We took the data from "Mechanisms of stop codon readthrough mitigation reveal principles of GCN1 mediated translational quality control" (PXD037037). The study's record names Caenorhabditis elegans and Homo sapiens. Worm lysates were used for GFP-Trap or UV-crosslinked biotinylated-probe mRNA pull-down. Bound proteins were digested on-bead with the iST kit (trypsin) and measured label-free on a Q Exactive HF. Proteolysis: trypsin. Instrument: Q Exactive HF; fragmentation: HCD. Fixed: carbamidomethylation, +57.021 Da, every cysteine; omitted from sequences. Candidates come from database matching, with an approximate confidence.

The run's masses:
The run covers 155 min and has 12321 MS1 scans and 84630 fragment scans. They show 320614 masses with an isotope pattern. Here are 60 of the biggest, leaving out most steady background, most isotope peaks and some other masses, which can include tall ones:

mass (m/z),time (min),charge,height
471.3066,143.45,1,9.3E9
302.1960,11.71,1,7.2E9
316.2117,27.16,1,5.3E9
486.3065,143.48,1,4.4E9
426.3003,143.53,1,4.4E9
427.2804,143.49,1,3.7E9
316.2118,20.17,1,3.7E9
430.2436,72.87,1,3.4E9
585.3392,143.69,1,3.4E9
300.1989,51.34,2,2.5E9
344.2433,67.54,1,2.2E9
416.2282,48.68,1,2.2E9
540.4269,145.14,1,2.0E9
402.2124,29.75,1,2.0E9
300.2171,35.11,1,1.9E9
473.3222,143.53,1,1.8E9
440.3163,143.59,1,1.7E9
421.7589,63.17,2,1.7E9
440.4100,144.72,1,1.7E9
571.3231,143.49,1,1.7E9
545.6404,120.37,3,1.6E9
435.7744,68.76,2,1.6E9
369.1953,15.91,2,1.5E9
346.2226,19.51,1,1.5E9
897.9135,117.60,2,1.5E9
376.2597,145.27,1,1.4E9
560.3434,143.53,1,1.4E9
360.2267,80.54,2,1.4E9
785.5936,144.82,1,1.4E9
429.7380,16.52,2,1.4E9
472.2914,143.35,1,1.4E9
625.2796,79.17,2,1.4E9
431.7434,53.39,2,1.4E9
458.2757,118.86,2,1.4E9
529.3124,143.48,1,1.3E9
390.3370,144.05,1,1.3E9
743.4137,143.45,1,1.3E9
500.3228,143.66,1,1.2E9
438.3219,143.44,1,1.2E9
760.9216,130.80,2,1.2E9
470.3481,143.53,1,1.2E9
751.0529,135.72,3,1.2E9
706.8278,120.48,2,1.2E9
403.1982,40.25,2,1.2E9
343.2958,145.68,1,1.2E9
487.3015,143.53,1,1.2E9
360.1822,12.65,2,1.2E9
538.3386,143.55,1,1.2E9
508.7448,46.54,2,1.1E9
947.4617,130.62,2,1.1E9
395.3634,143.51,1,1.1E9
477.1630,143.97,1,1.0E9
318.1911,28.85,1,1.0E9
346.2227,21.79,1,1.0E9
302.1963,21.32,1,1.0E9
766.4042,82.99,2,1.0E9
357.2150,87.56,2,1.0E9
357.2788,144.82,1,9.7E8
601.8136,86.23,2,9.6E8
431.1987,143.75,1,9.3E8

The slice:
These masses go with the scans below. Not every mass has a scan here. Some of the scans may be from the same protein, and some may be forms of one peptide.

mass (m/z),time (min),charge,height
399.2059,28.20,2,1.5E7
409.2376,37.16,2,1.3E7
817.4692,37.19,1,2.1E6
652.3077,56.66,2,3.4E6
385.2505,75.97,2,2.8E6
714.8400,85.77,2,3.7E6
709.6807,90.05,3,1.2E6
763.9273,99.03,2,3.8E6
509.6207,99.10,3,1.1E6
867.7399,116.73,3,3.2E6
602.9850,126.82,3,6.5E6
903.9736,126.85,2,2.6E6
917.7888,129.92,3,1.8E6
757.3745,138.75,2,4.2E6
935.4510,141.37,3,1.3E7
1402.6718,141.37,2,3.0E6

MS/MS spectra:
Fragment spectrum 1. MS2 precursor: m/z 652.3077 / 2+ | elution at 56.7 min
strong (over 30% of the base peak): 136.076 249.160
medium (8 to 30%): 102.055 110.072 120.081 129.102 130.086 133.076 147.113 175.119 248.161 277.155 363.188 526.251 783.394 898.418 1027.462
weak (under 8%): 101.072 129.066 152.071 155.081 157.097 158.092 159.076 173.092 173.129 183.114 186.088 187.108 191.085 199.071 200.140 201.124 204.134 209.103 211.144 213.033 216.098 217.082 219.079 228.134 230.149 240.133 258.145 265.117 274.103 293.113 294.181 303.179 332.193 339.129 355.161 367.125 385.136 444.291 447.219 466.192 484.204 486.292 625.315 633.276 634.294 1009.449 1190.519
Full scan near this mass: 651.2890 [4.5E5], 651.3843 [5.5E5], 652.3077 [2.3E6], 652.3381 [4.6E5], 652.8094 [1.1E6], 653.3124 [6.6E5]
Fragment ions:
m/z 147.113: y_1 +K
m/z 248.161: y_2 +T
m/z 363.188: y_3 +D
m/z 526.251: y_4 +Y
m/z 625.315: y_5 +V
m/z 783.394: y_7 +GT
m/z 898.418: y_8 +D
m/z 1027.462: y_9 +E
m/z 1190.519: y_10 +Y
m/z 277.155: b_2 +LY
m/z 129.102: y_1-H2O
m/z 130.086: y_1-NH3
m/z 230.149: y_2-H2O
m/z 1009.449: y_9-H2O
m/z 249.160: a_2
m/z 159.076: int. GT
m/z 173.129: int. TV-CO
m/z 183.114: int. TV-H2O
m/z 199.071: int. DT-H2O
m/z 201.124: int. TV
m/z 217.082: int. DT
m/z 240.133: int. GTV-H2O
m/z 258.145: int. GTV
m/z 265.117: int. YE-CO
m/z 274.103: int. DGT
m/z 293.113: int. YE
m/z 102.055: imm E
m/z 136.076: imm Y
Matches:
- LYEDGTVYDTK: very strong

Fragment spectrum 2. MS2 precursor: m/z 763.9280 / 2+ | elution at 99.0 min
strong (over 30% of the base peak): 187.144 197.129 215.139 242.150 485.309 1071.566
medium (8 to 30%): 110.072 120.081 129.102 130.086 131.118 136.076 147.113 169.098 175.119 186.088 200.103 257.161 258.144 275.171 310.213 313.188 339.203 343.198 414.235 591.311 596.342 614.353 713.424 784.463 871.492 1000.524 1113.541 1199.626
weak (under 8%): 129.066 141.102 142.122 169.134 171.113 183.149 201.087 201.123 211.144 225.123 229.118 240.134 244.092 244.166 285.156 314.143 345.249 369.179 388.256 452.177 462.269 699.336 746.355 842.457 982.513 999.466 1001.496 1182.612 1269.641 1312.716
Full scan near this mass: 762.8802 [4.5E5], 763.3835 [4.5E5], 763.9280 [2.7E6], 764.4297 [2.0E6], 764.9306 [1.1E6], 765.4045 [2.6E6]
Fragment ions:
m/z 147.113: y_1 +K
m/z 275.171: y_2 +Q
m/z 388.256: y_3 +L
m/z 485.309: y_4 +P
m/z 614.353: y_5 +E
m/z 713.424: y_6 +V
m/z 784.463: y_7 +A
m/z 871.492: y_8 +S
m/z 1000.524: y_9 +E
m/z 1071.566: y_10 +A
m/z 1199.626: y_11 +Q
m/z 1312.716: y_12 +L
m/z 215.139: b_2 +IT
m/z 129.102: y_1-H2O
m/z 130.086: y_1-NH3
m/z 257.161: y_2-H2O
m/z 258.144: y_2-NH3
m/z 596.342: y_5-H2O
m/z 982.513: y_9-H2O
m/z 1182.612: y_11-NH3
m/z 591.311: y_11-H2O++
m/z 197.129: b_2-H2O
m/z 310.213: b_3-H2O
m/z 187.144: a_2
m/z 171.113: int. AV
m/z 183.149: int. PL-CO
m/z 200.103: int. QA
m/z 201.087: int. AE
m/z 201.123: int. VE-CO
m/z 211.144: int. PL
m/z 229.118: int. VE
m/z 242.150: int. LQ
m/z 313.188: int. LQA
m/z 339.203: int. PLQ
m/z 343.198: int. TLQ
m/z 414.235: int. TLQA
Matches:
- ITLQAESAVEPLQK: very strong

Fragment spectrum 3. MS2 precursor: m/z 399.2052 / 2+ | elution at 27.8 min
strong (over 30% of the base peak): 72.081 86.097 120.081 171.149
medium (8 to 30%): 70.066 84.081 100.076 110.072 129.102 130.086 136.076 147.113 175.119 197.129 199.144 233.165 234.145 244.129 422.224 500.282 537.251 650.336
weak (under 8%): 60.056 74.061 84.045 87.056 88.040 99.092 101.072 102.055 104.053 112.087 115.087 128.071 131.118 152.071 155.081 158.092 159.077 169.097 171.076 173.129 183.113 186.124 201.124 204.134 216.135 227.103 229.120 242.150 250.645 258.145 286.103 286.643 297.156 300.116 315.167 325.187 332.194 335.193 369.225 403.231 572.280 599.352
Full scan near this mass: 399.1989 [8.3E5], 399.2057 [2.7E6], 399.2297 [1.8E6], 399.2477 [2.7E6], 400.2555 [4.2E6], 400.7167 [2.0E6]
Fragment ions:
m/z 147.113: y_1 +K
m/z 234.145: y_2 +S
m/z 335.193: y_3 +T
m/z 422.224: y_4 +S
m/z 537.251: y_5 +D
m/z 650.336: y_6 +L
m/z 129.102: y_1-H2O
m/z 130.086: y_1-NH3
m/z 216.135: y_2-H2O
m/z 233.165: a_2
m/z 201.124: int. LD-CO
m/z 229.120: int. LD
m/z 74.061: imm T
m/z 84.081: imm K-NH3
m/z 86.097: imm L/I
m/z 88.040: imm D
m/z 120.081: imm F
Matches:
- FLDSTSK: very strong

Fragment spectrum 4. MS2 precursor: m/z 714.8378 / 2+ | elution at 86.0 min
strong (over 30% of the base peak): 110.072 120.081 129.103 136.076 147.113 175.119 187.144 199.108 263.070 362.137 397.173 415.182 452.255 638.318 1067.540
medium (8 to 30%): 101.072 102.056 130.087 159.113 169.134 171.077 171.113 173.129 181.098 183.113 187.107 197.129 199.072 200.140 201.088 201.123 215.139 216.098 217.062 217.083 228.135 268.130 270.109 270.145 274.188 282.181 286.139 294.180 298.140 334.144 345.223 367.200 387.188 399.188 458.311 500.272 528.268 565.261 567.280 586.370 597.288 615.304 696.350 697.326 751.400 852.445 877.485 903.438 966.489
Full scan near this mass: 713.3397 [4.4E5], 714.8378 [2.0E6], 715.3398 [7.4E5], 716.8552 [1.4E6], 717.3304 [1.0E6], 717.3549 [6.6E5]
Fragment ions:
m/z 147.113: y_1 +K
m/z 294.180: y_2 +F
m/z 452.255: y_4 +GT
m/z 567.280: y_5 +D
m/z 638.318: y_6 +A
m/z 751.400: y_7 +L
m/z 852.445: y_8 +T
m/z 966.489: y_9 +N
m/z 1067.540: y_10 +T
m/z 263.070: b_2 +M(ox)D
m/z 362.137: b_3 +V
m/z 129.103: y_1-H2O
m/z 130.087: y_1-NH3
m/z 367.200: y_7-H2O++
m/z 199.072: b_2-CH4SO
m/z 298.140: b_3-CH4SO
m/z 399.188: b_4-CH4SO
m/z 334.144: a_3
m/z 120.081: imm F
Matches:
- M(ox)DVTNTLADGTFK: very strong

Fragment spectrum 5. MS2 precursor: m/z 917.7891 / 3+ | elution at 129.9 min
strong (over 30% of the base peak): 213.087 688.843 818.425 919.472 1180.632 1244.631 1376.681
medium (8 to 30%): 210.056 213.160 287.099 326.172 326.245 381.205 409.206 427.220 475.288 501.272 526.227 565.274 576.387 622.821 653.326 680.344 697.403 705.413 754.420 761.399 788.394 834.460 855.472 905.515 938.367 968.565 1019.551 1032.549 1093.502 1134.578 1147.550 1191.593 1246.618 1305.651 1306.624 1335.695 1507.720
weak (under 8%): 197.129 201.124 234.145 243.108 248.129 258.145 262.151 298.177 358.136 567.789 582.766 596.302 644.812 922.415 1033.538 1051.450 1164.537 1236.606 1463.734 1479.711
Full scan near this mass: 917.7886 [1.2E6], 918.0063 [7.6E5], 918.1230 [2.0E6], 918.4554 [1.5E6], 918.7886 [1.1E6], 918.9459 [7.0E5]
Fragment ions:
m/z 262.151: y_2 +SR
m/z 565.274: y_5 +GM(ox)V
m/z 761.399: y_7 +PV
m/z 381.205: y_7++
m/z 818.425: y_8 +G
m/z 919.472: y_9 +T
m/z 1032.549: y_10 +L
m/z 1244.631: y_12 +PD
m/z 622.821: y_12++
m/z 213.160: b_2 +LV
m/z 326.245: b_3 +I
m/z 576.387: b_5 +LH
m/z 834.460: b_7 +EE
m/z 905.515: b_8 +A
m/z 1019.551: b_9 +N
m/z 1134.578: b_10 +D
m/z 567.789: b_10++
m/z 1191.593: b_11 +G
m/z 596.302: b_11++
m/z 1305.651: b_12 +N
m/z 653.326: b_12++
m/z 1376.681: b_13 +A
m/z 688.843: b_13++
m/z 1507.720: b_14 +M
m/z 697.403: y_7-CH4SO
m/z 754.420: y_8-CH4SO
m/z 855.472: y_9-CH4SO
m/z 1180.632: y_12-CH4SO
m/z 501.272: b_9-H2O++
m/z 644.812: b_12-NH3++
m/z 1236.606: b_24-H2O++
m/z 197.129: int. PV
m/z 213.087: int. PD
m/z 243.108: int. GNA
m/z 287.099: int. NDG
m/z 326.172: int. PDL
m/z 358.136: int. ANDG
m/z 427.220: int. PDLT
Matches:
- LVILHEEANDGNAMPDLTGPVGM(ox)VSR: very strong

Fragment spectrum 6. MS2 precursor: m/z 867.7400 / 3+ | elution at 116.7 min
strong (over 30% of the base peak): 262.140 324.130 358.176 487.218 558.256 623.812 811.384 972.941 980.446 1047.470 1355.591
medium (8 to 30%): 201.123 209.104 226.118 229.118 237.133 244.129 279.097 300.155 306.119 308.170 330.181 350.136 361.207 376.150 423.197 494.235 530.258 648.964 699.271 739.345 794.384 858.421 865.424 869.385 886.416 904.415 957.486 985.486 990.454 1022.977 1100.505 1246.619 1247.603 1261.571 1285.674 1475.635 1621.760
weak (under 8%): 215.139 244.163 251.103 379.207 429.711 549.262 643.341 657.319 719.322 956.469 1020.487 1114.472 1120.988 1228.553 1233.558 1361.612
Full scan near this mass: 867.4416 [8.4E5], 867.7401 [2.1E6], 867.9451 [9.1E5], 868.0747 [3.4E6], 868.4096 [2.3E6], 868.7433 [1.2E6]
Fragment ions:
m/z 262.140: y_2 +DK
m/z 361.207: y_3 +V
m/z 1246.619: y_10
m/z 623.812: y_10++
m/z 1621.760: y_13 +PYD
m/z 811.384: y_13++
m/z 904.415: y_15++ +AD
m/z 972.941: y_16++ +H
m/z 358.176: b_3 +(pyro)-QFV
m/z 487.218: b_4 +E
m/z 558.256: b_5 +A
m/z 657.319: b_6 +V
m/z 794.384: b_7 +H
m/z 865.424: b_8 +A
m/z 980.446: b_9 +D
m/z 1355.591: b_12 +PYD
m/z 990.454: b_17++
m/z 1047.470: b_18++ +N
m/z 244.129: y_2-H2O
m/z 330.181: a_3
m/z 530.258: a_5
m/z 201.123: int. VE-CO
m/z 209.104: int. HA
m/z 229.118: int. VE
m/z 237.133: int. VH
m/z 251.103: int. YD-CO
m/z 279.097: int. YD
m/z 300.155: int. VEA
m/z 308.170: int. AVH
m/z 324.130: int. HAD
m/z 376.150: int. DPY
m/z 379.207: int. AVHA
m/z 423.197: int. VHAD
m/z 739.345: int. PNREQN
Matches:
- (pyro)-QFVEAVHADPYDPNREQNFVDK: very strong

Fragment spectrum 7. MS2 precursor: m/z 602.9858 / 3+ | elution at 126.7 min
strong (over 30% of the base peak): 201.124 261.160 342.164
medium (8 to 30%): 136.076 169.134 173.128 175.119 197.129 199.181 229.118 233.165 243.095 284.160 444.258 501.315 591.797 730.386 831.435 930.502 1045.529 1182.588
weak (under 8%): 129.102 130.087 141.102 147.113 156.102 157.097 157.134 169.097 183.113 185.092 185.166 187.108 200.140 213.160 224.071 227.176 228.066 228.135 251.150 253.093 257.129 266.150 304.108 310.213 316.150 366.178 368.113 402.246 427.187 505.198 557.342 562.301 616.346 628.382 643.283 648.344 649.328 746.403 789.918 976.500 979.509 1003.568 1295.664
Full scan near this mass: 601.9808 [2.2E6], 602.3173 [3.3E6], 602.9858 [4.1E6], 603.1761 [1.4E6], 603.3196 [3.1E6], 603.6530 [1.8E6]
Fragment ions:
m/z 175.119: y_1 +R
m/z 402.246: y_3 +NL
m/z 501.315: y_4 +V
m/z 616.346: y_5 +D
m/z 730.386: y_6 +N
m/z 831.435: y_7 +T
m/z 930.502: y_8 +V
m/z 1045.529: y_9 +D
m/z 1182.588: y_10 +H
m/z 591.797: y_10++
m/z 1295.664: y_11 +L
m/z 648.344: y_11++
m/z 746.403: y_13++ +PV
m/z 789.918: y_14++ +S
m/z 229.118: b_2 +DI
m/z 316.150: b_3 +S
m/z 201.124: a_2
m/z 157.097: int. SP-CO
m/z 169.134: int. PV-CO
m/z 185.092: int. SP
m/z 185.166: int. VL-CO
m/z 197.129: int. PV
m/z 200.140: int. NL-CO
m/z 213.160: int. VL
m/z 228.135: int. NL
m/z 251.150: int. LH
m/z 253.093: int. HD
m/z 266.150: int. SPV-H2O
m/z 284.160: int. SPV
m/z 310.213: int. PVL
m/z 366.178: int. LHD
m/z 562.301: int. PVLHD
Matches:
- DISPVLHDVTNDVNLR: very strong

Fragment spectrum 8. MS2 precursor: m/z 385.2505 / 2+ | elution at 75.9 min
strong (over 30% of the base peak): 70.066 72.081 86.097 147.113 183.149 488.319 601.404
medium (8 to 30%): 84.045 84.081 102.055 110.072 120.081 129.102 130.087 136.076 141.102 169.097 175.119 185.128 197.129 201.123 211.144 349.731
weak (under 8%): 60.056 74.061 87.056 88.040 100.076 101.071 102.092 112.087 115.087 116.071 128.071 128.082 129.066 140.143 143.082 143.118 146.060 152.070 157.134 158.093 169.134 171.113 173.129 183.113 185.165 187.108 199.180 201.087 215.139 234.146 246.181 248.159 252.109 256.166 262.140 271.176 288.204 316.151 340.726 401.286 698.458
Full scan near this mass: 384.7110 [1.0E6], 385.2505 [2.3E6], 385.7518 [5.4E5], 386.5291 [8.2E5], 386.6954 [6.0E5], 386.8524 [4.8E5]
Fragment ions:
m/z 175.119: y_1 +R
m/z 288.204: y_2 +I
m/z 401.286: y_3 +I
m/z 488.319: y_4 +S
m/z 601.404: y_5 +L
m/z 698.458: y_6 +P
m/z 349.731: y_6++
m/z 169.097: b_2 +AP
m/z 158.093: y_1-NH3
m/z 271.176: y_2-NH3
m/z 340.726: y_6-H2O++
m/z 141.102: a_2
m/z 173.129: int. LS-CO
m/z 183.113: int. LS-H2O
m/z 183.149: int. PL-CO
m/z 201.123: int. LS
m/z 211.144: int. PL
m/z 70.066: imm P
m/z 86.097: imm L/I
m/z 112.087: imm R-NH3
Matches:
- APLSIIR: very strong

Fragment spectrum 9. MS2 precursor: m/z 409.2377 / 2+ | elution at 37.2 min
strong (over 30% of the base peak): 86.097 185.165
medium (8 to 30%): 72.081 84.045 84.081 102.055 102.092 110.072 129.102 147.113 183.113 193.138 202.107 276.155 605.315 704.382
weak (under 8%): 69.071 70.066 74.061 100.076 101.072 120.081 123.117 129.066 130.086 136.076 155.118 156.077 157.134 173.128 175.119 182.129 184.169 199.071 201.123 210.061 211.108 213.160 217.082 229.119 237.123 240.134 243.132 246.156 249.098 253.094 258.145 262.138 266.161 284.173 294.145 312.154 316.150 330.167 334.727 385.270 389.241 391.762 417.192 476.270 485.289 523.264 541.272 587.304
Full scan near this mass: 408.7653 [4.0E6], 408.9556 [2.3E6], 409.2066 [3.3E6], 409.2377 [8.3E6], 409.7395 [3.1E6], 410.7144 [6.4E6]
Fragment ions:
m/z 147.113: y_1 +K
m/z 276.155: y_2 +E
m/z 389.241: y_3 +L
m/z 476.270: y_4 +S
m/z 605.315: y_5 +E
m/z 704.382: y_6 +V
m/z 213.160: b_2 +IV
m/z 129.102: y_1-H2O
m/z 130.086: y_1-NH3
m/z 258.145: y_2-H2O
m/z 587.304: y_5-H2O
m/z 185.165: a_2
m/z 173.128: int. SL-CO
m/z 183.113: int. SL-H2O
m/z 199.071: int. ES-H2O
m/z 201.123: int. SL
m/z 211.108: int. VE-H2O
m/z 217.082: int. ES
m/z 229.119: int. VE
m/z 243.132: int. LE
m/z 312.154: int. ESL-H2O
m/z 316.150: int. VES
m/z 330.167: int. ESL
m/z 72.081: imm V
m/z 84.045: imm E-H2O
m/z 84.081: imm K-NH3
m/z 86.097: imm L/I
m/z 102.055: imm E
Matches:
- IVESLEK: very strong

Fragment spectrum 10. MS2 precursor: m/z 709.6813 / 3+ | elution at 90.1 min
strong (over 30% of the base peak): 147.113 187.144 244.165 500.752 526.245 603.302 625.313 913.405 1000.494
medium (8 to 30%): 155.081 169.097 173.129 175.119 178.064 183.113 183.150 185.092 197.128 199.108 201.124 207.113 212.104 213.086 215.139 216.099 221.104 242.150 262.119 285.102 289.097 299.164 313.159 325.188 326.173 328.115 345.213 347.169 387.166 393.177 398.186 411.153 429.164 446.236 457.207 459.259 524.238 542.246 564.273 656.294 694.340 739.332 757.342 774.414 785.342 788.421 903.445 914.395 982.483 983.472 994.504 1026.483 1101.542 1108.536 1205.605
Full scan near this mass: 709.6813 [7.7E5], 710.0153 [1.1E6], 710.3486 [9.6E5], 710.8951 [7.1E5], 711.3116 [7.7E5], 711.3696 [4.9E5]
Fragment ions:
m/z 147.113: y_1 +K
m/z 244.165: y_2 +P
m/z 345.213: y_3 +T
m/z 459.259: y_4 +N
m/z 788.421: y_7 +DTI
m/z 903.445: y_8 +D
m/z 1000.494: y_9 +P
m/z 500.752: y_9++
m/z 1101.542: y_10 +T
m/z 285.102: b_2 +M(ox)H
m/z 398.186: b_3 +I
m/z 526.245: b_4 +Q
m/z 625.313: b_5 +V
m/z 313.159: b_5++
m/z 785.342: b_6 +C
m/z 393.177: b_6++
m/z 913.405: b_7 +Q
m/z 457.207: b_7++
m/z 1026.483: b_8 +L
m/z 564.273: b_9++ +T
m/z 982.483: y_9-H2O
m/z 983.472: y_9-NH3
m/z 221.104: b_2-CH4SO
m/z 185.092: int. PD-CO
m/z 187.144: int. LT-CO
m/z 197.128: int. LT-H2O
m/z 199.108: int. TP
m/z 213.086: int. PD
m/z 215.139: int. LT
m/z 216.099: int. NT
m/z 242.150: int. IQ
m/z 289.097: int. CQ
m/z 328.115: int. PDD
m/z 429.164: int. TPDD
m/z 542.246: int. PDDTI
m/z 656.294: int. PDDTIN
Matches:
- M(ox)HIQVCQLTPDDTINTPK: very strong

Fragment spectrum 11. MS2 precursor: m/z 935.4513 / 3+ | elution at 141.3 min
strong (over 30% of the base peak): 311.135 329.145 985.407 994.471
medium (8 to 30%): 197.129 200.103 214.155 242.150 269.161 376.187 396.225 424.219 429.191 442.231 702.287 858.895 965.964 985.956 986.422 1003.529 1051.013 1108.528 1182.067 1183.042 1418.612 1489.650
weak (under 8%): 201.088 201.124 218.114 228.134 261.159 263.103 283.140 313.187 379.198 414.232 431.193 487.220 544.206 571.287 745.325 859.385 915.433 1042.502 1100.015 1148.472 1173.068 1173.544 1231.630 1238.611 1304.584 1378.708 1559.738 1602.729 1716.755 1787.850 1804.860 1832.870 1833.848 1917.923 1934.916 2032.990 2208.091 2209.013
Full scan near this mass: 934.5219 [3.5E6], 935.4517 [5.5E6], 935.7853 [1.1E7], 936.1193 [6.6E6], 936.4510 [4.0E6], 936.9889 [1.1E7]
Fragment ions:
m/z 269.161: y_2 +IH
m/z 429.191: y_3 +C
m/z 702.287: y_6 +GTD
m/z 985.407: y_9 +PGE
m/z 1148.472: y_10 +Y
m/z 1304.584: y_11 +R
m/z 1418.612: y_12 +N
m/z 1489.650: y_13 +A
m/z 745.325: y_13++
m/z 1602.729: y_14 +L
m/z 1716.755: y_15 +N
m/z 858.895: y_15++
m/z 915.433: y_16++ +L
m/z 965.964: y_17++ +T
m/z 994.471: y_18++ +G
m/z 1051.013: y_19++ +I
m/z 1108.528: y_20++ +D
m/z 1182.067: y_21++ +F
m/z 1238.611: y_22++ +L
m/z 201.088: b_2 +EA
m/z 329.145: b_3 +Q
m/z 442.231: b_4 +L
m/z 985.956: y_18-NH3++
m/z 1042.502: y_19-NH3++
m/z 1100.015: y_20-NH3++
m/z 1173.068: y_21-H2O++
m/z 1173.544: y_21-NH3++
m/z 311.135: b_3-H2O
m/z 424.219: b_4-H2O
m/z 571.287: b_5-H2O
m/z 200.103: int. AQ
m/z 214.155: int. QL-CO
m/z 228.134: int. LN
m/z 242.150: int. QL
m/z 261.159: int. LF
m/z 263.103: int. FD
m/z 313.187: int. AQL
m/z 376.187: int. LFD
Matches:
- EAQLFDIGTLNLANRYPGEGTDCIH: very strong

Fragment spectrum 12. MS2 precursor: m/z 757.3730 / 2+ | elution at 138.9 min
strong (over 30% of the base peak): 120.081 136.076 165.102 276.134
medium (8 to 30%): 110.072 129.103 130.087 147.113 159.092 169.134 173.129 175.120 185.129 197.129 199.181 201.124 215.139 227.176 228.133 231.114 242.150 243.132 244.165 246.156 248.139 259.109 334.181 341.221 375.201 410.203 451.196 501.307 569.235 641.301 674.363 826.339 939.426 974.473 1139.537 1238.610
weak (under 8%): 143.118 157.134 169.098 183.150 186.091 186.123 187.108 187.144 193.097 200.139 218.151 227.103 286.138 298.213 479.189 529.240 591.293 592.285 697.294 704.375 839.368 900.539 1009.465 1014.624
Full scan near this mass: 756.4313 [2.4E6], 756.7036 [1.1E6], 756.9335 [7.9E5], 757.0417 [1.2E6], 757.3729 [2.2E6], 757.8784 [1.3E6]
Fragment ions:
m/z 147.113: y_1 +K
m/z 569.235: y_4 +CFD
m/z 697.294: y_5 +Q
m/z 826.339: y_6 +E
m/z 939.426: y_7 +L
m/z 1139.537: y_9 +SI
m/z 1238.610: y_10 +V
m/z 276.134: b_2 +FQ
m/z 375.201: b_3 +V
m/z 129.103: y_1-H2O
m/z 130.087: y_1-NH3
m/z 259.109: b_2-NH3
m/z 248.139: a_2
m/z 120.081: imm F
Matches:
- FQVSILEQCFDK: very strong

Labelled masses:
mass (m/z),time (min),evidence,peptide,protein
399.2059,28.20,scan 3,FLDSTSK,pgl-1
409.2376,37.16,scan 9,IVESLEK,pgl-1
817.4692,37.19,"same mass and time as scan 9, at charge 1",IVESLEK,pgl-1
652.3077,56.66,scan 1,LYEDGTVYDTK,a variant or close relative of ttr-24
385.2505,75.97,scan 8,APLSIIR,B0001.4
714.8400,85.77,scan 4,M(ox)DVTNTLADGTFK,a variant or close relative of ttr-24
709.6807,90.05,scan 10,M(ox)HIQVCQLTPDDTINTPK,B0416.5
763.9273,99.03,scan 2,ITLQAESAVEPLQK,B0416.5
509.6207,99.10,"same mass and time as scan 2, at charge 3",ITLQAESAVEPLQK,B0416.5
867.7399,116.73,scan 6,(pyro)-QFVEAVHADPYDPNREQNFVDK,deb-1
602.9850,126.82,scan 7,DISPVLHDVTNDVNLR,deb-1
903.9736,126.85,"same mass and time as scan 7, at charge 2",DISPVLHDVTNDVNLR,deb-1
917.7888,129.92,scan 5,LVILHEEANDGNAMPDLTGPVGM(ox)VSR,deb-1
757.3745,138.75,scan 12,FQVSILEQCFDK,pgl-1
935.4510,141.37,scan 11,EAQLFDIGTLNLANRYPGEGTDCIH,ttr-24
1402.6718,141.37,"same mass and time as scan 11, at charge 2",EAQLFDIGTLNLANRYPGEGTDCIH,ttr-24

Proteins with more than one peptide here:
- Scans 1, 4 and 11: 3 peptides of TransThyretin-Related family domain (ttr-24, Q9XXR4) or of its close relatives.
- Scans 2 and 10: 2 peptides of Uncharacterized protein B0416.5 (B0416.5, Q11073). These scans cover residues 421-438 and 493-506 of its 507 residues.
- Scans 3, 9 and 12: 3 peptides of Guanyl-specific ribonuclease pgl-1 (pgl-1, Q9TZQ3). These scans cover residues 354-365, 412-418 and 441-447 of its 730 residues.
- Scans 5, 6 and 7: 3 peptides of Vinculin (deb-1, P19826). These scans cover residues 103-128, 242-257 and 584-605 of its 1090 residues.